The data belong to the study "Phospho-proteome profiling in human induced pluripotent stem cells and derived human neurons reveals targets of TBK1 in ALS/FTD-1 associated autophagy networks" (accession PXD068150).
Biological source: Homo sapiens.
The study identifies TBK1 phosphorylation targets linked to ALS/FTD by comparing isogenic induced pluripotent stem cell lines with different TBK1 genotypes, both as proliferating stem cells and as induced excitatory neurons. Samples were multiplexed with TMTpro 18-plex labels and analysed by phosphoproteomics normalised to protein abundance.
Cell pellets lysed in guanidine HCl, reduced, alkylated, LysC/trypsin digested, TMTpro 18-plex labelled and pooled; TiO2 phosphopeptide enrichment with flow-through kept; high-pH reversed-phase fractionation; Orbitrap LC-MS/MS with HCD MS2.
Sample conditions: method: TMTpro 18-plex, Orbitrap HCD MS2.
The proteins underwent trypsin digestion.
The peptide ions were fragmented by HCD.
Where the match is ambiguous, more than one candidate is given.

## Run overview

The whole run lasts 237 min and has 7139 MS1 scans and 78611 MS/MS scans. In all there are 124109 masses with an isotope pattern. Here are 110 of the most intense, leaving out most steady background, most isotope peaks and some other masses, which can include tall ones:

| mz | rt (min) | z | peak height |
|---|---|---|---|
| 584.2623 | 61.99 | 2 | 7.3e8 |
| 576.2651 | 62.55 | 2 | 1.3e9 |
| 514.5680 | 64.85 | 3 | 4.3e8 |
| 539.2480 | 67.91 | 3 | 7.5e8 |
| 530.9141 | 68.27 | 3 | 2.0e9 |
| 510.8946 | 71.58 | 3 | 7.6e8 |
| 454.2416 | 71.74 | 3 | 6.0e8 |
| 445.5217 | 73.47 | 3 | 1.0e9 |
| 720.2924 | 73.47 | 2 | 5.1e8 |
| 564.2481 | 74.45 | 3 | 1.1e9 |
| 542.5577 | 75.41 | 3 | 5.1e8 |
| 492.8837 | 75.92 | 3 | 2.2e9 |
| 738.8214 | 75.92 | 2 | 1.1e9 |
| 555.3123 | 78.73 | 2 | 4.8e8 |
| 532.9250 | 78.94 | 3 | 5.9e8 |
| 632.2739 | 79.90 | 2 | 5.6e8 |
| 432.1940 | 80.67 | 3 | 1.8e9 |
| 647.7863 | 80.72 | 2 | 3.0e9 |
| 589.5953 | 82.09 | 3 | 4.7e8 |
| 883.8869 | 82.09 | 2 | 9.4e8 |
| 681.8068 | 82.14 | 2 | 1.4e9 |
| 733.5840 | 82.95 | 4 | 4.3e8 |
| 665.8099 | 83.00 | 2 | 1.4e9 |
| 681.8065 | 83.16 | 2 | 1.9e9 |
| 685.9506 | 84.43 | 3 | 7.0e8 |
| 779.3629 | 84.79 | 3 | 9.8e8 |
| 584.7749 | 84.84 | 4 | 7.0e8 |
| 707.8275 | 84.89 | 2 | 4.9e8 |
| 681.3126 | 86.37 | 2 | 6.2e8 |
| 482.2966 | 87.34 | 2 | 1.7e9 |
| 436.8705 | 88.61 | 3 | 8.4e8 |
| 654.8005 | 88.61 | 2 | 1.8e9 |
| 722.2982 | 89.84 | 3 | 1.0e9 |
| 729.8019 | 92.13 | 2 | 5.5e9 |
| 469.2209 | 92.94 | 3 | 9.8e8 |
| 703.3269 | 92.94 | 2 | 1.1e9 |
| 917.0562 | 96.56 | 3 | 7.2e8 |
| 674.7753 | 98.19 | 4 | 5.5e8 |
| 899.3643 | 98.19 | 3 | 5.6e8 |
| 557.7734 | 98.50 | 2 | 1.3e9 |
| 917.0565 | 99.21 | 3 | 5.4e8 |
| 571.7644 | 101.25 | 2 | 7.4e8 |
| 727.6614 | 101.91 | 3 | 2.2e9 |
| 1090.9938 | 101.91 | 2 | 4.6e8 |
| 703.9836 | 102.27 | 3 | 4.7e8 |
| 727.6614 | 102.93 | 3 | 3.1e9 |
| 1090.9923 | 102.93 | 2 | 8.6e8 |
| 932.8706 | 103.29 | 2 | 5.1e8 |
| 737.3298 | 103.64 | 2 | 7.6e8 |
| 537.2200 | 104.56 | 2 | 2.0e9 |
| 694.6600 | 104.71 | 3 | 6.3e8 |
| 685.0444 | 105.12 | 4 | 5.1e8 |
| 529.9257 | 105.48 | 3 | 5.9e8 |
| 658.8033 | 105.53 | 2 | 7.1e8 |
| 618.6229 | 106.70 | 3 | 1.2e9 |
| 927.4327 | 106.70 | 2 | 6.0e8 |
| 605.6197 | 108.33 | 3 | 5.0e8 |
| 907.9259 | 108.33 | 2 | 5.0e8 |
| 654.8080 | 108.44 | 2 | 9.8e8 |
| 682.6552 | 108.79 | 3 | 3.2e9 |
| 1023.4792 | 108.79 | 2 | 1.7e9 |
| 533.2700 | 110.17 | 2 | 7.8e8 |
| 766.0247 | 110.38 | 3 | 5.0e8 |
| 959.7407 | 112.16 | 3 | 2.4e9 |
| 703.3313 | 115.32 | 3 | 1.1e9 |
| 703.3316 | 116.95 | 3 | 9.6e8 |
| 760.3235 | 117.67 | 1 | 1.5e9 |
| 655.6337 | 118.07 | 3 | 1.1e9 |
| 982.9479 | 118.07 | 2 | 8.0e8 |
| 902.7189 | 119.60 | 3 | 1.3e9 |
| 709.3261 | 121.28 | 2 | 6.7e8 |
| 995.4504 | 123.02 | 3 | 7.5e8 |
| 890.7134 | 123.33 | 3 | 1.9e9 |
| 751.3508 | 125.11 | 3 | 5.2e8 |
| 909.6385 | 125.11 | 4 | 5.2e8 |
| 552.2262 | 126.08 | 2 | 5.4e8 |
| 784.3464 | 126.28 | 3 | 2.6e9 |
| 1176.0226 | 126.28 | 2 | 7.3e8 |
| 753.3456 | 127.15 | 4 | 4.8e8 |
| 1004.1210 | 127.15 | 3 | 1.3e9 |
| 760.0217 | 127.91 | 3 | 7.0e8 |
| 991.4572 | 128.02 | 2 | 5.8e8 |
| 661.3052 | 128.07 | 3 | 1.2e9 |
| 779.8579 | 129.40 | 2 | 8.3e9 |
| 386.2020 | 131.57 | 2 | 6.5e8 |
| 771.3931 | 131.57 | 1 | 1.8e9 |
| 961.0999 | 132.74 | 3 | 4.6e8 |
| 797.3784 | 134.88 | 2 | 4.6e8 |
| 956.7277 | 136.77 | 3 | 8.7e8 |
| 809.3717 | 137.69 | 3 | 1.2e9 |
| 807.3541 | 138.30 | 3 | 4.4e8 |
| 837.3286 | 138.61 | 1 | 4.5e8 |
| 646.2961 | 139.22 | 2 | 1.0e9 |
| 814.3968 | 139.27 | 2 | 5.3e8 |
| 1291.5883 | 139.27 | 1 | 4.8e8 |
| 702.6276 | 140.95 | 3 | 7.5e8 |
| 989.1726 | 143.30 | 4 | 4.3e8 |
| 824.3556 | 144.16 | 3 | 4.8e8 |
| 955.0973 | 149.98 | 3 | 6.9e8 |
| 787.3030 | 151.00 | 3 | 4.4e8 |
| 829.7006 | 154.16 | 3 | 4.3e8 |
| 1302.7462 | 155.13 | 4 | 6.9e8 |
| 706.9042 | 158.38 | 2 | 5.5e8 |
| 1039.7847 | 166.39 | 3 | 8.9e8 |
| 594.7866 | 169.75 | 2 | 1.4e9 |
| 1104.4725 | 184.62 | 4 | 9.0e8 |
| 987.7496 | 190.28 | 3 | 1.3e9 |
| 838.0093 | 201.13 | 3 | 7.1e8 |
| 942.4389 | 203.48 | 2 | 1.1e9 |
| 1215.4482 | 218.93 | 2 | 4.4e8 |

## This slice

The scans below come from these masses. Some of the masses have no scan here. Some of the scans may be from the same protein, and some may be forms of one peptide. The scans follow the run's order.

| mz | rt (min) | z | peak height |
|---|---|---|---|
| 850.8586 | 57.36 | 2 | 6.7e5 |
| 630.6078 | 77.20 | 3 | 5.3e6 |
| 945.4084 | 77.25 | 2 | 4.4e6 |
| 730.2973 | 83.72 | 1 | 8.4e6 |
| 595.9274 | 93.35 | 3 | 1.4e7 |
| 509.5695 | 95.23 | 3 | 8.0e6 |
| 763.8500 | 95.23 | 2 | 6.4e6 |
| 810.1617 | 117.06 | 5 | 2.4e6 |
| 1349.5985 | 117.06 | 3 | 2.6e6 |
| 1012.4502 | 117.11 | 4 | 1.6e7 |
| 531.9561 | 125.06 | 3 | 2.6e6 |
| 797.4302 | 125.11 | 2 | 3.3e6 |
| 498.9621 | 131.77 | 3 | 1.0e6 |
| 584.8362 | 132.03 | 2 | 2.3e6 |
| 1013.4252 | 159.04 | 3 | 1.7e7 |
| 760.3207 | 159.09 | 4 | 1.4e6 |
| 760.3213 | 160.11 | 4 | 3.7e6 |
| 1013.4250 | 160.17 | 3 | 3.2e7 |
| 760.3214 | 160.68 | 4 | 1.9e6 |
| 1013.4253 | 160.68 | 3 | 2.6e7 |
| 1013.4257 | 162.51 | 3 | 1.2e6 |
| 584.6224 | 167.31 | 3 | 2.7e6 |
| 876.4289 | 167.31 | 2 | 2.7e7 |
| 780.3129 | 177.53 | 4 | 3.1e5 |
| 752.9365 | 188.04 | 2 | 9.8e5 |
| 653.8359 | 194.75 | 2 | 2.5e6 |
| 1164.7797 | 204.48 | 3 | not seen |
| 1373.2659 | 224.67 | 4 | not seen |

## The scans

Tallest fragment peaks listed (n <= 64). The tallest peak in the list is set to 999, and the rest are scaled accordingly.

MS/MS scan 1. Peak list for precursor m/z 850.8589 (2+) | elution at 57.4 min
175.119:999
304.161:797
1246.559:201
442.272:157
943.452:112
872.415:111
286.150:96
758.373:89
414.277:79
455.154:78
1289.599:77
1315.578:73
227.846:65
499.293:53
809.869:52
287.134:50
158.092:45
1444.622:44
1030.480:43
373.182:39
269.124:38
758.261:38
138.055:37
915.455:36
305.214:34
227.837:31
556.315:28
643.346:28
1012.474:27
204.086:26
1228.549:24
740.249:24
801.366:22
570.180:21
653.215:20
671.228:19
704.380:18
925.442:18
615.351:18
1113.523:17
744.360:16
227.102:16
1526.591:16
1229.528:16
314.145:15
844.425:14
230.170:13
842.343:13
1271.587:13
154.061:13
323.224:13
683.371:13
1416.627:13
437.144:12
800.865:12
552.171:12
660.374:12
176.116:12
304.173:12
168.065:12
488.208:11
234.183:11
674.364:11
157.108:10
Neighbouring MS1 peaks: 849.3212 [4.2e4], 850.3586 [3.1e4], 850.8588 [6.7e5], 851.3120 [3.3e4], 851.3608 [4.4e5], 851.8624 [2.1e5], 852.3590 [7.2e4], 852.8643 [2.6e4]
Ion assignments:
- y1, 175.119
- y2, 304.161
- y3, 455.154
- y4, 570.180
- y5, 671.228
- y6, 758.261
- b1, 442.272
- b2, 499.293
- b3, 556.315
- b4, 643.346
- b5, 758.373
- b6, 872.415
- b7, 943.452
- b8, 1030.480
- b10, 1246.559
- b12, 1526.591
- y1-H2O, 157.108
- y1-NH3, 158.092
- y2-H2O, 286.150
- y2-NH3, 287.134
- y3-H2O, 437.144
- y4-H2O, 552.171
- y5-H2O, 653.215
- y6-H2O, 740.249
- b7-H2O, 925.442
- b8-H2O, 1012.474
- b9-H2O, 1113.523
- b10-H2O, 1228.549
- b10-NH3, 1229.528
- a1, 414.277
- a4, 615.351
- a6, 844.425
- a7, 915.455
- p-NH3²⁺, 842.343
- tag ion, 305.214
Call: [+304.2071]-HGGSDNASTDC[+47.9847]ER
Est. probability: 90%
Other possibilities: none

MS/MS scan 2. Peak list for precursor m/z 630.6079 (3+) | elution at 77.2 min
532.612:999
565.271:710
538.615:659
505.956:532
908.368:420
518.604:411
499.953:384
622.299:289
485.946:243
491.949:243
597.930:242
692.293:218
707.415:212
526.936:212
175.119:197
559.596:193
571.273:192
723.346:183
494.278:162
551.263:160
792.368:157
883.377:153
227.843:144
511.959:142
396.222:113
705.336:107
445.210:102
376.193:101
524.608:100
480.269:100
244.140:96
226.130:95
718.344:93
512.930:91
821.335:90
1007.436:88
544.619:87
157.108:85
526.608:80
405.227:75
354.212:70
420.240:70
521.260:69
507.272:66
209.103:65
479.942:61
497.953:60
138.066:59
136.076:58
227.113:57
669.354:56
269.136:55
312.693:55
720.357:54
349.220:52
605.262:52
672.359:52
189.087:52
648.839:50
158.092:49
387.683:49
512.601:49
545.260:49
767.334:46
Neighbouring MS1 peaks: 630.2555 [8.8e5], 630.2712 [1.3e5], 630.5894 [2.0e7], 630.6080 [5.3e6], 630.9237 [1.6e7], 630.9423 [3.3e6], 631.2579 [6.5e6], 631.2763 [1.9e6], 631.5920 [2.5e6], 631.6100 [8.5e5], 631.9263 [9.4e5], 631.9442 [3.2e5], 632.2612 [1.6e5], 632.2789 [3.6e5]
Ion assignments:
- y1, 175.119
- y3, 376.193
- y5, 605.262
- y6, 692.293
- y7, 821.335
- y8, 908.368
- y9, 1007.436
- b1, 420.240
- b2, 507.272
- b3, 622.299
- b4, 723.346
- b5, 883.377
- y1-H2O, 157.108
- y1-NH3, 158.092
- y2-H2O, 244.140
- b4-H2O, 705.336
Call: [+304.2071]-DSDTC[+57.0215]VSESNDNSR
Est. probability: 99%
Other possibilities: none

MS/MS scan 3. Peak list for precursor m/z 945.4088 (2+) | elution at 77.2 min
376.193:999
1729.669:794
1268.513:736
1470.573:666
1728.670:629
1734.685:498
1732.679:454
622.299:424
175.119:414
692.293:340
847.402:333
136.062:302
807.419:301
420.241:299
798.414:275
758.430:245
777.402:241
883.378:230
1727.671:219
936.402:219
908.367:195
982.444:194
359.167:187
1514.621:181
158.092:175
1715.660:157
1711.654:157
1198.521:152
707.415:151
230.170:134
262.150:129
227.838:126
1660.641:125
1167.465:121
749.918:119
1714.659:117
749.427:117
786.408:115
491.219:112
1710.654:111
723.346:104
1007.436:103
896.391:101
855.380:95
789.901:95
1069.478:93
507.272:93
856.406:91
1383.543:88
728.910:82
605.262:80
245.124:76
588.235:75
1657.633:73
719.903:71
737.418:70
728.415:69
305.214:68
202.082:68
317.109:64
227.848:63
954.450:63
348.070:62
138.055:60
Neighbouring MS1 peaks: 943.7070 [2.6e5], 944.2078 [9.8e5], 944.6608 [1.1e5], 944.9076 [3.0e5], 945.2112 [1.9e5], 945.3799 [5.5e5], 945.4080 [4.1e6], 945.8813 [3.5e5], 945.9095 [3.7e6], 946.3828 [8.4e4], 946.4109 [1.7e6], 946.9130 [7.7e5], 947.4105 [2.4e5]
Same neutral mass as scan 2, in a different charge state and at about the same time. The peaks in common include scan 2's b4, b5, y1, y3, y5, y6, y8 and y9.
Ion assignments:
- y1, 175.119
- y2, 262.150
- y3, 376.193
- y4, 491.219
- y5, 605.262
- y6, 692.293
- y8, 908.367
- y9, 1007.436
- y10, 1167.465
- y11, 1268.513
- y12, 1383.543
- y13, 1470.573
- b1, 420.241
- b2, 507.272
- b3, 622.299
- b4, 723.346
- b5, 883.378
- b6, 982.444
- b7, 1069.478
- b8, 1198.521
- b11, 1514.621
- y1-NH3, 158.092
- y2-NH3, 245.124
- y3-NH3, 359.167
- y5-NH3, 588.235
- a5, 855.380
- a6, 954.450
- p-H2O²⁺, 936.402
- SN internal, 202.082
- SND internal, 317.109
- tag ion, 305.214
Call: [+304.2071]-DSDTC[+57.0215]VSESNDNSR
Est. probability: 99%
Other possibilities: none

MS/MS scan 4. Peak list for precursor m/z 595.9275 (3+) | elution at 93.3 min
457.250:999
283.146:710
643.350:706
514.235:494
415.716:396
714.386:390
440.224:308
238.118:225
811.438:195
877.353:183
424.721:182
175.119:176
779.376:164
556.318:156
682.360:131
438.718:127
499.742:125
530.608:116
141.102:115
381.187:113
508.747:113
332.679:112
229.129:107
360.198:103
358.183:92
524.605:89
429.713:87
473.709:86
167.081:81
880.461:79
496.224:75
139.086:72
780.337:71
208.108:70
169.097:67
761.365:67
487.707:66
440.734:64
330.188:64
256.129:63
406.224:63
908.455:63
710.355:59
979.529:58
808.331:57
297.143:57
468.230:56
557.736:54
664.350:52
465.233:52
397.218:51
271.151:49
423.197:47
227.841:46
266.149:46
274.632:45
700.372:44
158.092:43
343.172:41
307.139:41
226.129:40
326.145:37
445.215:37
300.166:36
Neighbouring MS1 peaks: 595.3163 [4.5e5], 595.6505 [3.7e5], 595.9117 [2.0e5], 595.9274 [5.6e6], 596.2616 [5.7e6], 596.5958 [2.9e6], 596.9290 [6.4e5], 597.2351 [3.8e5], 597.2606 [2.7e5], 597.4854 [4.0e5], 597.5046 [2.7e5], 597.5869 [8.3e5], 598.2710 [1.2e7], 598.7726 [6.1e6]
Ion assignments: no assignments
Call: no peptide assigned

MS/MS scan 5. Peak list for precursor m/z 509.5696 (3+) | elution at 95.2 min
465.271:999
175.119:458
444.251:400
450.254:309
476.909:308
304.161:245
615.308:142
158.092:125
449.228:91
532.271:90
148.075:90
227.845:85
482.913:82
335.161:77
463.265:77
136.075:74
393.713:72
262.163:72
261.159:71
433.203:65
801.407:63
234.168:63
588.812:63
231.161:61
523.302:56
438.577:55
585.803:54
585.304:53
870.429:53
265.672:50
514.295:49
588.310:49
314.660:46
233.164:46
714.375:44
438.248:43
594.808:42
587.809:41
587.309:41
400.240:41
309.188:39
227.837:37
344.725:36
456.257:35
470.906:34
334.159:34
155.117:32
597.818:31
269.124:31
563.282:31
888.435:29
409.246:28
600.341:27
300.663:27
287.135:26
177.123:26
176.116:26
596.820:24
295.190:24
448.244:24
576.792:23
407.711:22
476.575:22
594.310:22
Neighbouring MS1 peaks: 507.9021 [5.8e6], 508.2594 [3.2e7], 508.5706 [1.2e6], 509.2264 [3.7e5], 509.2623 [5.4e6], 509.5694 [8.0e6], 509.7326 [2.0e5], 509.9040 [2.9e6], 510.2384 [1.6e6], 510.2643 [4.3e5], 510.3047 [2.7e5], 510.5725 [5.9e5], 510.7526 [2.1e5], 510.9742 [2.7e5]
Ion assignments:
- y1, 175.119
- y2, 304.161
- y3, 433.203
- y4, 532.271
- b1²⁺, 231.161
- b2²⁺, 314.660
- b4²⁺, 407.711
- y1-NH3, 158.092
- y2-NH3, 287.135
- y5-H3PO4, 615.308
- y6-H3PO4, 714.375
- y7-H3PO4, 801.407
- b2-H3PO4²⁺, 265.672
- b3-H3PO4²⁺, 309.188
- b5-H3PO4²⁺, 449.228
- b7-H3PO4²⁺, 563.282
- p-H3PO4³⁺, 476.909
Call: [+304.2071]-RS[+79.9663]SVT[+79.9663]VEER
Est. probability: 98%
Other possibilities: none

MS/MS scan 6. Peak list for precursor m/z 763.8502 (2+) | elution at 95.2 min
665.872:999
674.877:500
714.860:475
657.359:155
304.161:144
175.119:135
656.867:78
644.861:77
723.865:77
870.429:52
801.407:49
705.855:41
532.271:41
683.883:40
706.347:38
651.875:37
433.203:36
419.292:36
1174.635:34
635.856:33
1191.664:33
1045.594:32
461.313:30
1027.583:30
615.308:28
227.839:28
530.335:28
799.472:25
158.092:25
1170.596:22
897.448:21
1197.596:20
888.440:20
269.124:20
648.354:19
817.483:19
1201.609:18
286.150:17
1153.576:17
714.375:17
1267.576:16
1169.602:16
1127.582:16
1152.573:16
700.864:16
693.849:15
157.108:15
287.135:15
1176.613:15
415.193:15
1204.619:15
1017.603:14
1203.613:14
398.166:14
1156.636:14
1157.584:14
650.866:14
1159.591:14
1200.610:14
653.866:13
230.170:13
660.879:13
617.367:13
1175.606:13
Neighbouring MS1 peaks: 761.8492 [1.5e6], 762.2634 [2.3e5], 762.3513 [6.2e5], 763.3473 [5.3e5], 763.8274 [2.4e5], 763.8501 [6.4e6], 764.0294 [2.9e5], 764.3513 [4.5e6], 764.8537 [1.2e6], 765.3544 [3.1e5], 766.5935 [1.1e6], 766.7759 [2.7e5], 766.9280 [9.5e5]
Same neutral mass as scan 5, in a different charge state and at about the same time. The peaks in common include scan 5's y1, y2, y3 and y4.
Ion assignments:
- y1, 175.119
- y2, 304.161
- y3, 433.203
- y4, 532.271
- b1, 461.313
- y1-H2O, 157.108
- y1-NH3, 158.092
- y2-H2O, 286.150
- y2-NH3, 287.135
- y3-H2O, 415.193
- y5-H3PO4, 615.308
- y6-H3PO4, 714.375
- y6-NH3²⁺, 398.166
- y7-H3PO4, 801.407
- b2-H3PO4, 530.335
- b3-H3PO4, 617.367
- b5-H3PO4, 897.448
- p-H3PO4²⁺, 714.860
Call: [+304.2071]-RS[+79.9663]SVT[+79.9663]VEER
Est. probability: 98%
Other possibilities: none

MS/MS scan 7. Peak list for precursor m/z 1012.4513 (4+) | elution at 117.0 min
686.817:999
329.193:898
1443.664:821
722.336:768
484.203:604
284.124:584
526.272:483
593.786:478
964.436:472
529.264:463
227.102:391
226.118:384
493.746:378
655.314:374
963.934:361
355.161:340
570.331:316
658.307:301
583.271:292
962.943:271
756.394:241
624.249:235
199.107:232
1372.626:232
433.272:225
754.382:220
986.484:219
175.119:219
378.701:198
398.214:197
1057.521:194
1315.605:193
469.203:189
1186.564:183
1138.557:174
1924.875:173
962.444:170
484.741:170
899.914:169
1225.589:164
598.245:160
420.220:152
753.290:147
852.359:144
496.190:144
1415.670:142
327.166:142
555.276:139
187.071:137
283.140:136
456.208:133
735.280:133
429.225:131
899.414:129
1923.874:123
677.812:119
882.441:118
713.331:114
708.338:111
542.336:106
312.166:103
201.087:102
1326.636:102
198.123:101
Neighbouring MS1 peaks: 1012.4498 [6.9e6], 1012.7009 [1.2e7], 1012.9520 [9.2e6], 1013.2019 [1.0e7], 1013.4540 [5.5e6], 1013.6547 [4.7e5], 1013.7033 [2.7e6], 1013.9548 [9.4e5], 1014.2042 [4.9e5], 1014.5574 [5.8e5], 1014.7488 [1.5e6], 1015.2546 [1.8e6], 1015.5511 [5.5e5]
Ion assignments:
- y1, 175.119
- y3, 329.193
- y4, 496.190
- y6, 624.249
- y7, 753.290
- y8, 852.359
- b2, 433.272
- b3, 570.331
- b5, 756.394
- b5²⁺, 378.701
- b6²⁺, 429.225
- b7, 986.484
- b7²⁺, 493.746
- b8, 1057.521
- b8²⁺, 529.264
- b9, 1186.564
- b9²⁺, 593.786
- b10, 1315.605
- b10²⁺, 658.307
- b11, 1372.626
- b11²⁺, 686.817
- b12, 1443.664
- b12²⁺, 722.336
- b16²⁺, 899.414
- b17²⁺, 963.934
- y3-NH3, 312.166
- y4-H3PO4, 398.214
- y6-H3PO4, 526.272
- y7-H3PO4, 655.314
- y7-H2O, 735.280
- y8-H3PO4, 754.382
- y9-H3PO4, 882.441
- y12-H3PO4, 1138.557
- y13-H3PO4, 1225.589
- y14-H3PO4, 1326.636
- y20-H3PO4, 1923.874
- y20-H3PO4²⁺, 962.444
- b6-H2O²⁺, 420.220
- b7-H2O²⁺, 484.741
- b11-H2O²⁺, 677.812
- b12-H2O²⁺, 713.331
- a3, 542.336
- a12, 1415.670
- GE internal, 187.071
- PQ-CO internal, 198.123
- PE-CO internal, 199.107
- EA internal, 201.087
- PQ internal, 226.118
- PE internal, 227.102
- PQG internal, 283.140
- PEG internal, 284.124
- EGAP internal, 355.161
- PQGGE internal, 469.203
- PEGAE internal, 484.203
- PEGAEV internal, 583.271
- PQGGEE internal, 598.245
- b16²⁺ M+1, 899.914
- y20-H3PO4²⁺ M+1, 962.943
- b17²⁺ M+1, 964.436
- y20-H3PO4 M+1, 1924.875
Call: [+304.2071]-GAHGETEAEEGAPEGAEVPQGGEETSGAQQVEGAS[+79.9663]PGR
Est. probability: 99%
Other possibilities: none

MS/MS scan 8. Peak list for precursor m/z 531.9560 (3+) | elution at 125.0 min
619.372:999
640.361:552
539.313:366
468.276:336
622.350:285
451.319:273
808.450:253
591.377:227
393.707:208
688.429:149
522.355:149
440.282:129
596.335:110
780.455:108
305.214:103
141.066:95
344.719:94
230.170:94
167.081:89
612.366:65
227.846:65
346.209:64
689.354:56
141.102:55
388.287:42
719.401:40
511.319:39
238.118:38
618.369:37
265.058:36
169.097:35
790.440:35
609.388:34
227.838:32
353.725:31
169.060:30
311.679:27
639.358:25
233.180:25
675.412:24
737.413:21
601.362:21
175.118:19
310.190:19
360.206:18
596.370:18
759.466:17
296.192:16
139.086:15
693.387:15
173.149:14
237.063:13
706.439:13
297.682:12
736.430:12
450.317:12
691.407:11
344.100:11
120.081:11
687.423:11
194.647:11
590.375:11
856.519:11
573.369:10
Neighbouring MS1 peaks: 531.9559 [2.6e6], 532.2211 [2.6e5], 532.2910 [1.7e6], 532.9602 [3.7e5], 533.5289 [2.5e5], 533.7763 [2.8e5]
Ion assignments:
- y1, 451.319
- y2, 522.355
- y3, 689.354
- y4²⁺, 393.707
- b1, 468.276
- b2, 539.313
- b3, 640.361
- b4, 737.413
- b5, 808.450
- y3-H3PO4, 591.377
- y3-H3PO4²⁺, 296.192
- y4-H3PO4, 688.429
- y4-H3PO4²⁺, 344.719
- y5-H3PO4, 759.466
- y6-H3PO4, 856.519
- b3-H2O, 622.350
- b4-H2O, 719.401
- b5-H2O, 790.440
- a1, 440.282
- a2, 511.319
- a3, 612.366
- a5, 780.455
- PA-CO internal, 141.102
- PA internal, 169.097
- PS[+79.9663]-CO internal, 237.063
- PS[+79.9663] internal, 265.058
- tag ion, 305.214
Call: [+304.2071]-YATPAPS[+79.9663]AK[+304.2071]
Est. probability: 99%
Other possibilities: none

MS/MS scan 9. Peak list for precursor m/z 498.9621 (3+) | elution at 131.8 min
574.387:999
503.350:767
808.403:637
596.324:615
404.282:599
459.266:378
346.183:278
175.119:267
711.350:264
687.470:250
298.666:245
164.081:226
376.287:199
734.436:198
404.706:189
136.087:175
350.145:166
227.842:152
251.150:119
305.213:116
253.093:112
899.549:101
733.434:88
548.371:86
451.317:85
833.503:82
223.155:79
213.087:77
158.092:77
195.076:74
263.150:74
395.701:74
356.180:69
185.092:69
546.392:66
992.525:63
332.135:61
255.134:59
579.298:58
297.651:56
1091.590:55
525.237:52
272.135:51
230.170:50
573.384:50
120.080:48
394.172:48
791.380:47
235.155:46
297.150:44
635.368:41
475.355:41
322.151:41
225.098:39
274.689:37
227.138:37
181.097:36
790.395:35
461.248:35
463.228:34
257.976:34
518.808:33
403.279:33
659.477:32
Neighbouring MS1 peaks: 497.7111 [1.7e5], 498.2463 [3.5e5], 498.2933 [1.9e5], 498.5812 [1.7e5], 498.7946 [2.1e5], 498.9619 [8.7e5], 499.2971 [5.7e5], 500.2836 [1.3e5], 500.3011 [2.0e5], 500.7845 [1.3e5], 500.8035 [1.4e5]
Ion assignments:
- y1, 175.119
- y3, 346.183
- y4, 459.266
- y5, 596.324
- y5²⁺, 298.666
- y6, 711.350
- y6²⁺, 356.180
- y7, 808.403
- y7²⁺, 404.706
- y8²⁺, 461.248
- y9, 992.525
- y10, 1091.590
- b1, 404.282
- b2, 503.350
- b3, 574.387
- b4, 687.470
- b6, 899.549
- b7²⁺, 518.808
- y1-NH3, 158.092
- y2-NH3, 272.135
- y5-NH3, 579.298
- y7-H2O, 790.395
- y7-NH3, 791.380
- y7-H2O²⁺, 395.701
- a1, 376.287
- a2, 475.355
- a3, 546.392
- a4, 659.477
- PD-CO internal, 185.092
- PD internal, 213.087
- HL-CO internal, 223.155
- DH-CO internal, 225.098
- HL internal, 251.150
- DH internal, 253.093
- PDH internal, 350.145
- LPDH internal, 463.228
- tag ion, 305.213
Call: [+304.2071]-VVALPDHLGNR
Est. probability: 99%
Other possibilities: none

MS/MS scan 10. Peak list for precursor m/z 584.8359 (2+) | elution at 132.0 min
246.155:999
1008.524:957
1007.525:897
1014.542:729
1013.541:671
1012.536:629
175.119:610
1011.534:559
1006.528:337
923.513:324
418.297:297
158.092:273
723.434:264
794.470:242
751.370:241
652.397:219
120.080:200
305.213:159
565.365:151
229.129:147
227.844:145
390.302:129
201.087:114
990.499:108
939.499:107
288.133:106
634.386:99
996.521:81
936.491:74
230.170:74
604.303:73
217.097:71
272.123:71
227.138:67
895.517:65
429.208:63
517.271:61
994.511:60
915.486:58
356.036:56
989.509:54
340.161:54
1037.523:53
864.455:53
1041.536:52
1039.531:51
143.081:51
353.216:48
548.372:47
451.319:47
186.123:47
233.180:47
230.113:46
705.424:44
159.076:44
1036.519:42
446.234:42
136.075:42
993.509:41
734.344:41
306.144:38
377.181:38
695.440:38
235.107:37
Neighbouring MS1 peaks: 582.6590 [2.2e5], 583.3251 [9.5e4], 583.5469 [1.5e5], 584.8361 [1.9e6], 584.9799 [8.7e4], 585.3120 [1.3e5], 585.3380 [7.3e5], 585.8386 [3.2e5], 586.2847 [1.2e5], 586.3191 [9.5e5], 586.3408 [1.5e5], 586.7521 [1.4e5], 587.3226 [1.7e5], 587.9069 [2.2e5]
Ion assignments:
- y1, 175.119
- y2, 246.155
- y4, 446.234
- y5, 517.271
- y6, 604.303
- y7, 751.370
- b1, 418.297
- b2, 565.365
- b3, 652.397
- b4, 723.434
- b5, 794.470
- b6, 923.513
- y1-NH3, 158.092
- y2-NH3, 229.129
- y4-NH3, 429.208
- y7-NH3, 734.344
- b3-H2O, 634.386
- b4-H2O, 705.424
- a1, 390.302
- a4, 695.440
- a6, 895.517
- SAA internal, 230.113
- AAE internal, 272.123
- FSA-H2O internal, 288.133
- FSA internal, 306.144
- FSAA internal, 377.181
- F immonium, 120.080
- tag ion, 305.213
Call: [+304.2071]-LFSAAEAR
Est. probability: 99%
Other possibilities: none

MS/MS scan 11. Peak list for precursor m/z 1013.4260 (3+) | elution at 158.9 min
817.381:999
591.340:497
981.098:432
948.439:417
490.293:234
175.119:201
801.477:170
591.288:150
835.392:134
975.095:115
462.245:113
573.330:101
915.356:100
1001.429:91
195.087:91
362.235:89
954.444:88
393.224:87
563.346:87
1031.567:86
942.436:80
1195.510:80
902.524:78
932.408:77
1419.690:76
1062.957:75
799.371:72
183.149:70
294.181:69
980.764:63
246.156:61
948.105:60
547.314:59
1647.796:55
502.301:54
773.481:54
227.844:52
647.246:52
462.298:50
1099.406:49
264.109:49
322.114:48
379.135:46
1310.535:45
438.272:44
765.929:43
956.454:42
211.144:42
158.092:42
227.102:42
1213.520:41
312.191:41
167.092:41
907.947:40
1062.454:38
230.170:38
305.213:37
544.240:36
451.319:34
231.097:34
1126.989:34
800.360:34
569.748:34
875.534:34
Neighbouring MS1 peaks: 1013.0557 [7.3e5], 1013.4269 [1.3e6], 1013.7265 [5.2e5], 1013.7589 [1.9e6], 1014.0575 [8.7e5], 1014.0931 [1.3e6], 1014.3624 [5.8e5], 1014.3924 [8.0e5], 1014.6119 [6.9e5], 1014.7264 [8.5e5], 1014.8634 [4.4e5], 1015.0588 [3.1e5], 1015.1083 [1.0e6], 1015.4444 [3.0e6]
Ion assignments:
- y1, 175.119
- y2, 246.156
- y3, 393.224
- y7, 915.356
- b1, 362.235
- b2, 490.293
- b3, 591.340
- b5, 801.477
- b6, 902.524
- b7, 1031.567
- b11, 1419.690
- b13, 1647.796
- b17²⁺, 1062.454
- y1-NH3, 158.092
- y4-H3PO4, 462.245
- y5-H3PO4, 591.288
- y7-H3PO4, 817.381
- y8-H3PO4, 932.408
- y9-H3PO4, 1099.406
- y11-H3PO4²⁺, 647.246
- b3-H2O, 573.330
- a2, 462.298
- a3, 563.346
- a5, 773.481
- p-H3PO4³⁺, 980.764
- GH-CO internal, 167.092
- PL-CO internal, 183.149
- GH internal, 195.087
- PL internal, 211.144
- PE internal, 227.102
- TE internal, 231.097
- TPL-H2O internal, 294.181
- TPL internal, 312.191
- tag ion, 305.213
- b17²⁺ M+1, 1062.957
Call: [+304.2071]-GQTPLTEGSEDLDGHS[+79.9663]DPEES[+79.9663]FAR
Est. probability: 99%
Other possibilities: none

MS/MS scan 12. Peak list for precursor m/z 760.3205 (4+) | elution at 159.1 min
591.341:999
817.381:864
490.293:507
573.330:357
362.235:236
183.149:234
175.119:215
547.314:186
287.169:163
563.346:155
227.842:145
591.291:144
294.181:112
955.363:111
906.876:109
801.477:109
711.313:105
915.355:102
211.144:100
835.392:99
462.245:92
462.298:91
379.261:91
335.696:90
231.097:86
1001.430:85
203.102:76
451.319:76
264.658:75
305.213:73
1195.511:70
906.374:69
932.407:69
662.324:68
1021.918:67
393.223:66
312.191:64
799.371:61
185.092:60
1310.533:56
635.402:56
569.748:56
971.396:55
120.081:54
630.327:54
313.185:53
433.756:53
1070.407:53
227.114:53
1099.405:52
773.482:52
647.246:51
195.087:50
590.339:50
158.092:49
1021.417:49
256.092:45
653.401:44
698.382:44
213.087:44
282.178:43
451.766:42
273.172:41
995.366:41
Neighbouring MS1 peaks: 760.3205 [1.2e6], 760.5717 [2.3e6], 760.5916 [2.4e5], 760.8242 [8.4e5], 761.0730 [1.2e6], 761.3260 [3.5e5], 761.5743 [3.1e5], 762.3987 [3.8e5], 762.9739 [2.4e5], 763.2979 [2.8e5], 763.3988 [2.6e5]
Same neutral mass as scan 11, in a different charge state and at about the same time. Recurring here: that scan's b1, b2, b3, b5, y1, y3 and y7.
Ion assignments:
- y1, 175.119
- y3, 393.223
- y7, 915.355
- b1, 362.235
- b2, 490.293
- b3, 591.341
- b5, 801.477
- y1-NH3, 158.092
- y4-H3PO4, 462.245
- y5-H3PO4, 591.291
- y7-H3PO4, 817.381
- y8-H3PO4, 932.407
- y9-H3PO4, 1099.405
- y11-H3PO4²⁺, 647.246
- y17-H3PO4²⁺, 955.363
- y19-H3PO4²⁺, 1070.407
- b3-H2O, 573.330
- a2, 462.298
- a3, 563.346
- a5, 773.482
- PL-CO internal, 183.149
- DP-CO internal, 185.092
- GH internal, 195.087
- TE-CO internal, 203.102
- PL internal, 211.144
- DP internal, 213.087
- TE internal, 231.097
- TPL-H2O internal, 294.181
- TPL internal, 312.191
- F immonium, 120.081
- tag ion, 305.213
Call: [+304.2071]-GQTPLTEGSEDLDGHS[+79.9663]DPEES[+79.9663]FAR
Est. probability: 98%
Other possibilities: none

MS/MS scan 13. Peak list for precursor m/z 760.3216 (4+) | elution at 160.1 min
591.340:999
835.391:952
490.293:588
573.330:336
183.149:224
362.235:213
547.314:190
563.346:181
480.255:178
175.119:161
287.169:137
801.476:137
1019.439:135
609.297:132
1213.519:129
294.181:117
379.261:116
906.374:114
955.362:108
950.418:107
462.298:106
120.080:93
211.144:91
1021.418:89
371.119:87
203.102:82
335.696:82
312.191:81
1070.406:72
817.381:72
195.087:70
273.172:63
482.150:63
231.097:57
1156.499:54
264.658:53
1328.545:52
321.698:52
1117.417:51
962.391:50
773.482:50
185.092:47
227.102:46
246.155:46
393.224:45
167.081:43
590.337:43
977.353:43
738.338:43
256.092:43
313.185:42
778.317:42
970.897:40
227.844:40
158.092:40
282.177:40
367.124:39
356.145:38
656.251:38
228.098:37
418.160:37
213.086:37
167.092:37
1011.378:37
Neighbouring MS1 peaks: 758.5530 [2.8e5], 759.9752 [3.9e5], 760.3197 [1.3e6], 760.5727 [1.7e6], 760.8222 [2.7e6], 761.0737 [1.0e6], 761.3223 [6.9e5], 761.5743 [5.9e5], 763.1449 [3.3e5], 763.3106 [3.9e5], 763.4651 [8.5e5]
The same neutral mass as scan 11, at another charge. A modification may sit on another residue here, which would move the fragments between the two sites. The peaks in common include scan 11's b1, b2, b3, b5, y1, y2 and y3.
Ion assignments:
- y1, 175.119
- y2, 246.155
- y3, 393.224
- y4, 480.255
- y5, 609.297
- y6, 738.338
- y7, 835.391
- y8, 950.418
- y9, 1117.417
- y11²⁺, 656.251
- b1, 362.235
- b2, 490.293
- b3, 591.340
- b5, 801.476
- y1-NH3, 158.092
- y7-H2O, 817.381
- y9-H3PO4, 1019.439
- y10-H3PO4, 1156.499
- y11-H3PO4, 1213.519
- y12-H3PO4, 1328.545
- y17-H3PO4²⁺, 955.362
- y19-H3PO4²⁺, 1070.406
- b3-H2O, 573.330
- a2, 462.298
- a3, 563.346
- a5, 773.482
- GH-CO internal, 167.092
- PL-CO internal, 183.149
- DP-CO internal, 185.092
- GH internal, 195.087
- TE-CO internal, 203.102
- PL internal, 211.144
- DP internal, 213.086
- PE internal, 227.102
- TE internal, 231.097
- TPL-H2O internal, 294.181
- TPL internal, 312.191
- PEE internal, 356.145
- F immonium, 120.080
Call: [+304.2071]-GQTPLTEGS[+79.9663]EDLDGHS[+79.9663]DPEESFAR
Est. probability: 95%
Other possibilities: [+304.2071]-GQTPLT[+79.9663]EGSEDLDGHS[+79.9663]DPEESFAR (confidence 5%)
Positional isomers that this scan does not fully resolve.

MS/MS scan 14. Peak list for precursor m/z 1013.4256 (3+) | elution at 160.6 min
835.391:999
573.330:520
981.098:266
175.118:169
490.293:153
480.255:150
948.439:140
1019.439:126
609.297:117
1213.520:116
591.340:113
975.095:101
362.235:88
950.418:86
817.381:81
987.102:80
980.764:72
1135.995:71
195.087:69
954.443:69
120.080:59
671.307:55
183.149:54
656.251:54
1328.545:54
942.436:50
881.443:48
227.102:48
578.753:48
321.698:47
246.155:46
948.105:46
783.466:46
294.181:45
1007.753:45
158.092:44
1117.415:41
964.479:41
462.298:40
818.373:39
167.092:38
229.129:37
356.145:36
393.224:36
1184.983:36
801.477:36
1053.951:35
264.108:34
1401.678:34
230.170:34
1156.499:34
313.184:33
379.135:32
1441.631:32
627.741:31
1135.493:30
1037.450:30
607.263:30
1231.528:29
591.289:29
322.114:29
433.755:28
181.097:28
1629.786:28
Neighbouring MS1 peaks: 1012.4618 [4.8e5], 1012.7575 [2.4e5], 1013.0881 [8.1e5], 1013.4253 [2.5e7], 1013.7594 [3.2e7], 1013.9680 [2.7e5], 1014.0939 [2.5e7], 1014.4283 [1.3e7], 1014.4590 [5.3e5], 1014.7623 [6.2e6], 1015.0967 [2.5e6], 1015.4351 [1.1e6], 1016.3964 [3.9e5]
Same precursor as scan 11, but 2 min later. A modification may sit on another residue here, which would move the fragments between the two sites. Recurring here: scan 11's b1, b2, y1, y2 and y3.
Ion assignments:
- y1, 175.118
- y2, 246.155
- y3, 393.224
- y4, 480.255
- y5, 609.297
- y7, 835.391
- y8, 950.418
- y9, 1117.415
- y10²⁺, 627.741
- y11²⁺, 656.251
- b1, 362.235
- b2, 490.293
- b3, 671.307
- b5, 881.443
- y1-NH3, 158.092
- y2-NH3, 229.129
- y5-H2O, 591.289
- y7-H2O, 817.381
- y7-NH3, 818.373
- y9-H3PO4, 1019.439
- y10-H3PO4, 1156.499
- y10-H3PO4²⁺, 578.753
- y11-H3PO4, 1213.520
- y11-H3PO4²⁺, 607.263
- y12-H3PO4, 1328.545
- y13-H3PO4, 1441.631
- y21-H3PO4²⁺, 1135.493
- b3-H3PO4, 573.330
- b5-H3PO4, 783.466
- b6-H2O, 964.479
- b11-H3PO4, 1401.678
- b13-H3PO4, 1629.786
- a2, 462.298
- p-H3PO4³⁺, 980.764
- p-NH3³⁺, 1007.753
- GH-CO internal, 167.092
- GH internal, 195.087
- PE internal, 227.102
- PEE internal, 356.145
- F immonium, 120.080
- y21-H3PO4²⁺ M+1, 1135.995
Call: [+304.2071]-GQT[+79.9663]PLTEGSEDLDGHS[+79.9663]DPEESFAR
Est. probability: 99%
Other possibilities: none

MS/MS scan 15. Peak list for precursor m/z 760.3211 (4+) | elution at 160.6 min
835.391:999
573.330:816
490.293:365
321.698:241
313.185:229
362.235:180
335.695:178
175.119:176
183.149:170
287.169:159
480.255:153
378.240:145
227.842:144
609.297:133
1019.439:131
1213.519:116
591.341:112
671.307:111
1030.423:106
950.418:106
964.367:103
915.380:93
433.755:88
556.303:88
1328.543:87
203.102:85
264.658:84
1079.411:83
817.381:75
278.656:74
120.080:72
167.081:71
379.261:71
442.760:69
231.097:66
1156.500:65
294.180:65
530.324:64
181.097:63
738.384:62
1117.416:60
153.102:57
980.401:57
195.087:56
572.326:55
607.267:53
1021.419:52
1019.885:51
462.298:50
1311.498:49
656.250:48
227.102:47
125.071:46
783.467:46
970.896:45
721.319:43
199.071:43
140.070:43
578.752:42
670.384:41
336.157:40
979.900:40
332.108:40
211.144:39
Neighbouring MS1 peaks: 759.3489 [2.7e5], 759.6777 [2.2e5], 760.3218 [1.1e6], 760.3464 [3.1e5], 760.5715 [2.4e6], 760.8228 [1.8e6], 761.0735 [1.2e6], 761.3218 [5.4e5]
Same neutral mass as scan 14, in a different charge state and at about the same time. Recurring here: scan 14's b3, y1, y4, y5, y7, y8, y9 and y11²⁺.
Ion assignments:
- y1, 175.119
- y4, 480.255
- y5, 609.297
- y7, 835.391
- y8, 950.418
- y9, 1117.416
- y11, 1311.498
- y11²⁺, 656.250
- y17²⁺, 964.367
- y19²⁺, 1079.411
- b1, 362.235
- b2, 490.293
- b3, 671.307
- y6-NH3, 721.319
- y7-H2O, 817.381
- y9-H3PO4, 1019.439
- y10-H3PO4, 1156.500
- y10-H3PO4²⁺, 578.752
- y11-H3PO4, 1213.519
- y11-H3PO4²⁺, 607.267
- y12-H3PO4, 1328.543
- y17-H3PO4²⁺, 915.380
- y18-H3PO4²⁺, 979.900
- y18-H2O²⁺, 1019.885
- y19-H3PO4²⁺, 1030.423
- b3-H3PO4, 573.330
- b4-H3PO4, 670.384
- b5-H3PO4, 783.467
- a2, 462.298
- PL-CO internal, 183.149
- GH internal, 195.087
- TE-CO internal, 203.102
- PL internal, 211.144
- PE internal, 227.102
- TE internal, 231.097
- SED internal, 332.108
- F immonium, 120.080
- y18-H3PO4²⁺ M+1, 980.401
Call: [+304.2071]-GQT[+79.9663]PLTEGSEDLDGHS[+79.9663]DPEESFAR
Est. probability: 99%
Other possibilities: none

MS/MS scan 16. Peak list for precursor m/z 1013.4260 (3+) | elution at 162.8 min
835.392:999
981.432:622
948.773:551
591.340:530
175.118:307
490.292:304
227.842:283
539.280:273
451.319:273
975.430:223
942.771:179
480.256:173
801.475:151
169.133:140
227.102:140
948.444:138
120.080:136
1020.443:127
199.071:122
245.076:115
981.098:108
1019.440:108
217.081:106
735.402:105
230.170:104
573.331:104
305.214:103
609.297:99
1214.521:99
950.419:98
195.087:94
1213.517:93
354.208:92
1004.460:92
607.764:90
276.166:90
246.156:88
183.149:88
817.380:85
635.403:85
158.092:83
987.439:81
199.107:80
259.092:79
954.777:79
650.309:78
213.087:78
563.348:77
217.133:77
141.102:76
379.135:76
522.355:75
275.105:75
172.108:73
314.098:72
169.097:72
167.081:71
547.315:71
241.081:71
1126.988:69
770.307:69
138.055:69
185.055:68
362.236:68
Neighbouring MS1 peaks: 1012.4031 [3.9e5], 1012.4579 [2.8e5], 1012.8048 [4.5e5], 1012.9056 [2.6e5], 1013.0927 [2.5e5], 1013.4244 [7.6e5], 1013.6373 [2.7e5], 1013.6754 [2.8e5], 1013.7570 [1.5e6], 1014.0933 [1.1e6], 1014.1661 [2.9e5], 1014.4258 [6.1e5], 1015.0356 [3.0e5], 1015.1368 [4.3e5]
Same precursor as scan 11, but 4 min later. A modification may sit on another residue here, which would move the fragments between the two sites. The peaks in common include that scan's b1, b2, b3, b5, y1 and y2.
Ion assignments:
- y1, 175.118
- y2, 246.156
- y4, 480.256
- y5, 609.297
- y7, 835.392
- y8, 950.419
- y13²⁺, 770.307
- b1, 362.236
- b2, 490.292
- b3, 591.340
- b5, 801.475
- y1-NH3, 158.092
- y7-H2O, 817.380
- y9-H3PO4, 1019.440
- y11-H3PO4, 1213.517
- b3-H2O, 573.331
- a3, 563.348
- F immonium, 120.080
- tag ion, 305.214
- y9-H3PO4 M+1, 1020.443
- y11-H3PO4 M+1, 1214.521
Call: [+304.2071]-GQTPLT[+79.9663]EGSEDLDGHS[+79.9663]DPEESFAR
Est. probability: 60%
Other possibilities: [+304.2071]-GQTPLTEGS[+79.9663]EDLDGHS[+79.9663]DPEESFAR (confidence 40%)
Positional isomers that this scan does not fully resolve.

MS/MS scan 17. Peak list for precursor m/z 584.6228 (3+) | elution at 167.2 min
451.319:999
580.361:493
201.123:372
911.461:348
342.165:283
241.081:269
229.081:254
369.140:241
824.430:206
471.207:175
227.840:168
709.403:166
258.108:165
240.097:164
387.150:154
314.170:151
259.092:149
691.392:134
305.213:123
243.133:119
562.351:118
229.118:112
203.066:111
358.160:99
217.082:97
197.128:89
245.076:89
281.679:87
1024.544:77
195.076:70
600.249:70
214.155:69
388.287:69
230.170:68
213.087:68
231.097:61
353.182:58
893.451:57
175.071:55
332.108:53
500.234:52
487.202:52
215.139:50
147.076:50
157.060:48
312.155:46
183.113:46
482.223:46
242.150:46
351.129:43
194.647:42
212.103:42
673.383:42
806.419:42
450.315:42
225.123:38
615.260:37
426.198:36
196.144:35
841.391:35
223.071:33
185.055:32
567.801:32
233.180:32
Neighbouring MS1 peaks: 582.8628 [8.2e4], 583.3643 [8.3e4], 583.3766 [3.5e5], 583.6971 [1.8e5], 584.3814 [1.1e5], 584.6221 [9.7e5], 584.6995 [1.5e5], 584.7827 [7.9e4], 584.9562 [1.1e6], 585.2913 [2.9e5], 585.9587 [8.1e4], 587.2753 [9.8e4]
Ion assignments:
- y1, 451.319
- y2, 580.361
- y3, 709.403
- y4, 824.430
- y5, 911.461
- y6, 1024.544
- b2, 229.081
- b3, 342.165
- b4, 471.207
- b5, 600.249
- b7, 841.391
- y2-H2O, 562.351
- y2-H2O²⁺, 281.679
- y3-H2O, 691.392
- y4-H2O, 806.419
- y5-H2O, 893.451
- y7-H2O²⁺, 567.801
- a3, 314.170
- SD-CO internal, 175.071
- LS-H2O internal, 183.113
- SD-H2O internal, 185.055
- LS internal, 201.123
- SD internal, 203.066
- QL-CO internal, 214.155
- LE-CO internal, 215.139
- DE-CO internal, 217.082
- LE-H2O internal, 225.123
- DL internal, 229.118
- EE-CO internal, 231.097
- EQ-H2O internal, 240.097
- EE-H2O internal, 241.081
- QL internal, 242.150
- LE internal, 243.133
- DE internal, 245.076
- EQ internal, 258.108
- EE internal, 259.092
- SDE internal, 332.108
- DLE internal, 358.160
- EEQ-H2O internal, 369.140
- EEQ internal, 387.150
- DLEE internal, 487.202
- LEEQ internal, 500.234
- tag ion, 305.213
Call: [+42.0106]-ADLEEQLSDEEK[+304.2071]
Est. probability: 99%
Other possibilities: none

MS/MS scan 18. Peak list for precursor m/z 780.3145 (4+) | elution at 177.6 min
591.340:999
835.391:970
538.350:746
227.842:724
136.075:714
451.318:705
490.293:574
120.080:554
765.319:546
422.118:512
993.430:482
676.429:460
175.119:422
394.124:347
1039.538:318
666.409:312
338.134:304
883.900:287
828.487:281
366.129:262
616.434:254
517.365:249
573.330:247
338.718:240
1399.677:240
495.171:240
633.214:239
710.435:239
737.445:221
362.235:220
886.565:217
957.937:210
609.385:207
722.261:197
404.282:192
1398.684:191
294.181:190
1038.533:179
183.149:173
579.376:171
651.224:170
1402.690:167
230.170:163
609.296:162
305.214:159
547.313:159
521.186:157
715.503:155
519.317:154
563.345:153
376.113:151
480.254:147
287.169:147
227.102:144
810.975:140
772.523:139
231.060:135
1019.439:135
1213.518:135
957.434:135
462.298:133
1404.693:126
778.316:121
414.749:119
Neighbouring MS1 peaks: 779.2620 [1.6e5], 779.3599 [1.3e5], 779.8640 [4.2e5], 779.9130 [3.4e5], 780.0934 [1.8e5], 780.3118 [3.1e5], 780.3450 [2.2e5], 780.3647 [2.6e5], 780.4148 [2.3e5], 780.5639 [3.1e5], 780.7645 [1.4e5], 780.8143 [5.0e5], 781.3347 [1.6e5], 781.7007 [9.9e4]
Against scan 13, the neutral mass is about 79.97 Da heavier. The peaks in common include scan 13's b1, b2, b3, y1, y4, y5 and y7.
Ion assignments:
- y1, 175.119
- y4, 480.254
- y5, 609.296
- y7, 835.391
- b1, 362.235
- b2, 490.293
- b3, 591.340
- y9-H3PO4, 1019.439
- y11-H3PO4, 1213.518
- b3-H2O, 573.330
- a2, 462.298
- a3, 563.345
- F immonium, 120.080
- tag ion, 305.214
Call: [+304.2071]-GQTPLT[+79.9663]EGS[+79.9663]EDLDGHS[+79.9663]DPEESFAR
Est. probability: 70%
Other possibilities: [+304.2071]-GQT[+79.9663]PLT[+79.9663]EGSEDLDGHS[+79.9663]DPEESFAR (confidence 10%); [+304.2071]-GQT[+79.9663]PLTEGS[+79.9663]EDLDGHS[+79.9663]DPEESFAR (confidence 5%); something else (confidence 15%)
Positional isomers that this scan does not fully resolve.

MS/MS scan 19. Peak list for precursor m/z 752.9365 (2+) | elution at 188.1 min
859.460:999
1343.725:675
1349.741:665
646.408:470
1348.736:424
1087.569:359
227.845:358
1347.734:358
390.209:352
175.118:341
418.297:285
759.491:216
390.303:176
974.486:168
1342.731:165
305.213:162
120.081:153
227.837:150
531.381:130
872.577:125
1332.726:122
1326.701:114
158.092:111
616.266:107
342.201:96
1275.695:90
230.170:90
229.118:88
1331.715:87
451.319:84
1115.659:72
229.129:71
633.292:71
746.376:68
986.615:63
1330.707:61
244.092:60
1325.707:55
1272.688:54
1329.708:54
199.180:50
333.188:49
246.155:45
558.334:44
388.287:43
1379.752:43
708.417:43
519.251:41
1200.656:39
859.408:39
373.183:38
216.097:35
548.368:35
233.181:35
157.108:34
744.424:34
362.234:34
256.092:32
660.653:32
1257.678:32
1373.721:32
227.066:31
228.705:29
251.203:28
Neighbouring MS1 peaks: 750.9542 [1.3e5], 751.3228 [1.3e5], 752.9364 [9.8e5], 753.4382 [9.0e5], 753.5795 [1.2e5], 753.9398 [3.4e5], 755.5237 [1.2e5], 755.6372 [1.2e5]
Ion assignments:
- y1, 175.118
- y2, 246.155
- y3, 333.188
- y4, 390.209
- y5, 519.251
- y6, 633.292
- y7, 746.376
- y8, 859.460
- y9, 974.486
- y10, 1087.569
- b1, 418.297
- b2, 531.381
- b3, 646.408
- b4, 759.491
- b5, 872.577
- b6, 986.615
- b7, 1115.659
- y1-H2O, 157.108
- y1-NH3, 158.092
- y2-NH3, 229.129
- y4-NH3, 373.183
- y6-NH3, 616.266
- a1, 390.303
- p-NH3²⁺, 744.424
- GSA internal, 216.097
- LD internal, 229.118
- NE internal, 244.092
- LDL internal, 342.201
- tag ion, 305.213
Call: [+304.2071]-ILDLLNEGSAR
Est. probability: 99%
Other possibilities: none

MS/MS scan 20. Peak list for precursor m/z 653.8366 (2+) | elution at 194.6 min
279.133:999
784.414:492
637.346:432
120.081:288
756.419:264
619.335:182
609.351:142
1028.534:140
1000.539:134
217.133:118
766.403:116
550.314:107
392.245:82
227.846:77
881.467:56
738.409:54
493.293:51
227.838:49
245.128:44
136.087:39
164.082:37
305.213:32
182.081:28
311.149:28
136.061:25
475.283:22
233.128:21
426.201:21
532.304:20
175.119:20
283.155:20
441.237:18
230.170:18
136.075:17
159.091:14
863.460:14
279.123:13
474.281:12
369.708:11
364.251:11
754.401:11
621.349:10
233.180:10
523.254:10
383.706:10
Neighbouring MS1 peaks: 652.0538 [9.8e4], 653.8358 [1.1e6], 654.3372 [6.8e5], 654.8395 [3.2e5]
Ion assignments:
- y1, 182.081
- y2, 279.133
- y3, 426.201
- y4, 523.254
- b1, 392.245
- b2, 493.293
- b3, 550.314
- b4, 637.346
- b5, 784.414
- b6, 881.467
- b7, 1028.534
- b2-H2O, 475.283
- b3-H2O, 532.304
- b4-H2O, 619.335
- b5-H2O, 766.403
- b6-H2O, 863.460
- a1, 364.251
- a4, 609.351
- a5, 756.419
- a7, 1000.539
- FP-CO internal, 217.133
- FP internal, 245.128
- F immonium, 120.081
- Y immonium, 136.075
- tag ion, 305.213
Call: [+304.2071]-STGSFPFPY
Est. probability: 99%
Other possibilities: none

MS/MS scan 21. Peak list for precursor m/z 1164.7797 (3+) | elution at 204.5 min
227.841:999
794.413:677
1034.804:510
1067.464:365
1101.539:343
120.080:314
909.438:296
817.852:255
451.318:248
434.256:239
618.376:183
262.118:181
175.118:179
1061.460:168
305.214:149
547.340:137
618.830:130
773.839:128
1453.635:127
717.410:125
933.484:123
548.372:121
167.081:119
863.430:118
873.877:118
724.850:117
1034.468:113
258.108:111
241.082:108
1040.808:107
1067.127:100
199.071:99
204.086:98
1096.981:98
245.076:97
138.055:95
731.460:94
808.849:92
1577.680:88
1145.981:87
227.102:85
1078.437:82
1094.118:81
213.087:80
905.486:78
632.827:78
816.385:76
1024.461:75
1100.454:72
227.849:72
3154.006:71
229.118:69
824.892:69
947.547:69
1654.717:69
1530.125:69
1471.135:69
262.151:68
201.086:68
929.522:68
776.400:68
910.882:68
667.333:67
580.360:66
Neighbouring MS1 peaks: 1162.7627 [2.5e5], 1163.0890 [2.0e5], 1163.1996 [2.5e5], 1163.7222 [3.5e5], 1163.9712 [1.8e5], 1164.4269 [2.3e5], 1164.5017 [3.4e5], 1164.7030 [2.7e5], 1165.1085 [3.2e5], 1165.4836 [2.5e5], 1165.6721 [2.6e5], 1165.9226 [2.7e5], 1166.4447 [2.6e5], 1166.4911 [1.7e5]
Ion assignments:
- y1, 175.118
- y2, 262.151
- y7, 794.413
- b1, 434.256
- b2, 547.340
- b3, 618.376
- b4, 731.460
- y7-H2O, 776.400
- b6-H2O, 929.522
- F immonium, 120.080
- tag ion, 305.214
Call: [+304.2071]-ELAITDS[+79.9663]EHS[+79.9663]DAEVS[+79.9663]C[+57.0215]T[+79.9663]DNGTFNLSR
Est. probability: 30%
Other possibilities: [+304.2071]-ELAIT[+79.9663]DS[+79.9663]EHS[+79.9663]DAEVS[+79.9663]C[+57.0215]TDNGTFNLSR (confidence 10%); [+304.2071]-ELAIT[+79.9663]DSEHS[+79.9663]DAEVS[+79.9663]C[+57.0215]T[+79.9663]DNGTFNLSR (confidence 10%); [+304.2071]-ELAITDS[+79.9663]EHS[+79.9663]DAEVS[+79.9663]C[+57.0215]T[+79.9663]NDGTFNLSR (confidence 5%); something else (confidence 45%)

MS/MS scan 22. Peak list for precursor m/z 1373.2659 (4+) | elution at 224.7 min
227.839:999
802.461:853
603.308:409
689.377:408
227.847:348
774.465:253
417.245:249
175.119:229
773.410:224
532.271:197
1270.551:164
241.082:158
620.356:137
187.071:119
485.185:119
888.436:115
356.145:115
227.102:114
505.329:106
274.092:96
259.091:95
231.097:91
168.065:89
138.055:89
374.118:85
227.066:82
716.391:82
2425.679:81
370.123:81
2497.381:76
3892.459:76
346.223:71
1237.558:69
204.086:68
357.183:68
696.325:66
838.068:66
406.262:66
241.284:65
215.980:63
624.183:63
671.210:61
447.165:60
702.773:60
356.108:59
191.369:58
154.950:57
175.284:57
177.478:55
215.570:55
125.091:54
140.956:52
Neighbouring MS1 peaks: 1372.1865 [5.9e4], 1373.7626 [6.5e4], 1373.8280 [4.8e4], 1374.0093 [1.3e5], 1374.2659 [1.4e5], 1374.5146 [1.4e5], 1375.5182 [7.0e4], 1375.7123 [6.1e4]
Ion assignments: no assignments
Call: unassigned

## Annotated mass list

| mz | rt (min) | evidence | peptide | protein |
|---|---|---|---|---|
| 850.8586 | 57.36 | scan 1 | [+304.2071]-HGGSDNASTDC[+47.9847]ER | NRDC |
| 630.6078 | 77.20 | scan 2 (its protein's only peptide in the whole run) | [+304.2071]-DSDTC[+57.0215]VSESNDNSR | ZNF292 (rests on one peptide) |
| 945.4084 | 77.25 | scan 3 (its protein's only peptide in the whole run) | [+304.2071]-DSDTC[+57.0215]VSESNDNSR | ZNF292 (rests on one peptide) |
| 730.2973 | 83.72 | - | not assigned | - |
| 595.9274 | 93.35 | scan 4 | not assigned | - |
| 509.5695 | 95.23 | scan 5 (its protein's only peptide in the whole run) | [+304.2071]-RS[+79.9663]SVT[+79.9663]VEER | FAM110A (rests on one peptide) |
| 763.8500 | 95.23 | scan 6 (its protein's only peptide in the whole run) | [+304.2071]-RS[+79.9663]SVT[+79.9663]VEER | FAM110A (rests on one peptide) |
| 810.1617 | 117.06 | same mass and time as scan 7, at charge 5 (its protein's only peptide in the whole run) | [+304.2071]-GAHGETEAEEGAPEGAEVPQGGEETSGAQQVEGAS[+79.9663]PGR | CLIC6 (rests on one peptide) |
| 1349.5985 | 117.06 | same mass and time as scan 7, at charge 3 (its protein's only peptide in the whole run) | [+304.2071]-GAHGETEAEEGAPEGAEVPQGGEETSGAQQVEGAS[+79.9663]PGR | CLIC6 (rests on one peptide) |
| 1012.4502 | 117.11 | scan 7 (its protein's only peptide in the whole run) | [+304.2071]-GAHGETEAEEGAPEGAEVPQGGEETSGAQQVEGAS[+79.9663]PGR | CLIC6 (rests on one peptide) |
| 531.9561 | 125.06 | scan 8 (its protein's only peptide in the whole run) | [+304.2071]-YATPAPS[+79.9663]AK[+304.2071] | CRMP1 (rests on one peptide) |
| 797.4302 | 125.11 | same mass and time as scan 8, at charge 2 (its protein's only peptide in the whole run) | [+304.2071]-YATPAPS[+79.9663]AK[+304.2071] | CRMP1 (rests on one peptide) |
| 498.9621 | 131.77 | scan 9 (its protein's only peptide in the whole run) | [+304.2071]-VVALPDHLGNR | TELO2 (rests on one peptide) |
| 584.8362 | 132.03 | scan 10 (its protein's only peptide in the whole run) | [+304.2071]-LFSAAEAR | LRRC42 (rests on one peptide) |
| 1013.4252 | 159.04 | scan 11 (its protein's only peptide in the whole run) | [+304.2071]-GQTPLTEGSEDLDGHS[+79.9663]DPEES[+79.9663]FAR | RETREG3 (rests on one peptide) |
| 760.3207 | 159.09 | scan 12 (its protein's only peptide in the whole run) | [+304.2071]-GQTPLTEGSEDLDGHS[+79.9663]DPEES[+79.9663]FAR | RETREG3 (rests on one peptide) |
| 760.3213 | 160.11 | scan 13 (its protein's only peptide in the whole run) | [+304.2071]-GQTPLTEGS[+79.9663]EDLDGHS[+79.9663]DPEESFAR (site uncertain) | RETREG3 (rests on one peptide) |
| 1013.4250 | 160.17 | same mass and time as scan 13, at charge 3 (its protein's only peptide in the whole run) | [+304.2071]-GQTPLTEGS[+79.9663]EDLDGHS[+79.9663]DPEESFAR (site uncertain) | RETREG3 (rests on one peptide) |
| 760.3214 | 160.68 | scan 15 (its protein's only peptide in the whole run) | [+304.2071]-GQT[+79.9663]PLTEGSEDLDGHS[+79.9663]DPEESFAR | RETREG3 (rests on one peptide) |
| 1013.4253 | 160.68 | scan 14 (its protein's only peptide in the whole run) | [+304.2071]-GQT[+79.9663]PLTEGSEDLDGHS[+79.9663]DPEESFAR | RETREG3 (rests on one peptide) |
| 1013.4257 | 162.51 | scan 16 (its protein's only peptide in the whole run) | [+304.2071]-GQTPLT[+79.9663]EGSEDLDGHS[+79.9663]DPEESFAR (site uncertain) | RETREG3 (rests on one peptide) |
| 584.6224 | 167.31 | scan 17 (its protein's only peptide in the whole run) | [+42.0106]-ADLEEQLSDEEK[+304.2071] | CAPZA2 (rests on one peptide) |
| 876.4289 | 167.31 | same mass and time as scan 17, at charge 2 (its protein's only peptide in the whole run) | [+42.0106]-ADLEEQLSDEEK[+304.2071] | CAPZA2 (rests on one peptide) |
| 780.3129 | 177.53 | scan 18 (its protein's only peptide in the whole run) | [+304.2071]-GQTPLT[+79.9663]EGS[+79.9663]EDLDGHS[+79.9663]DPEESFAR (site uncertain) | RETREG3 (rests on one peptide) |
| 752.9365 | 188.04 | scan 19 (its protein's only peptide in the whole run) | [+304.2071]-ILDLLNEGSAR | KIF22 (rests on one peptide) |
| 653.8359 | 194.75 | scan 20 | [+304.2071]-STGSFPFPY | SALL2 |
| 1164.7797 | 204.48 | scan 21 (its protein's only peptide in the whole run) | [+304.2071]-ELAITDS[+79.9663]EHS[+79.9663]DAEVS[+79.9663]C[+57.0215]T[+79.9663]DNGTFNLSR (only a guess) | RETREG3, if the peptide is right (rests on one peptide) |
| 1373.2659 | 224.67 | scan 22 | not assigned | - |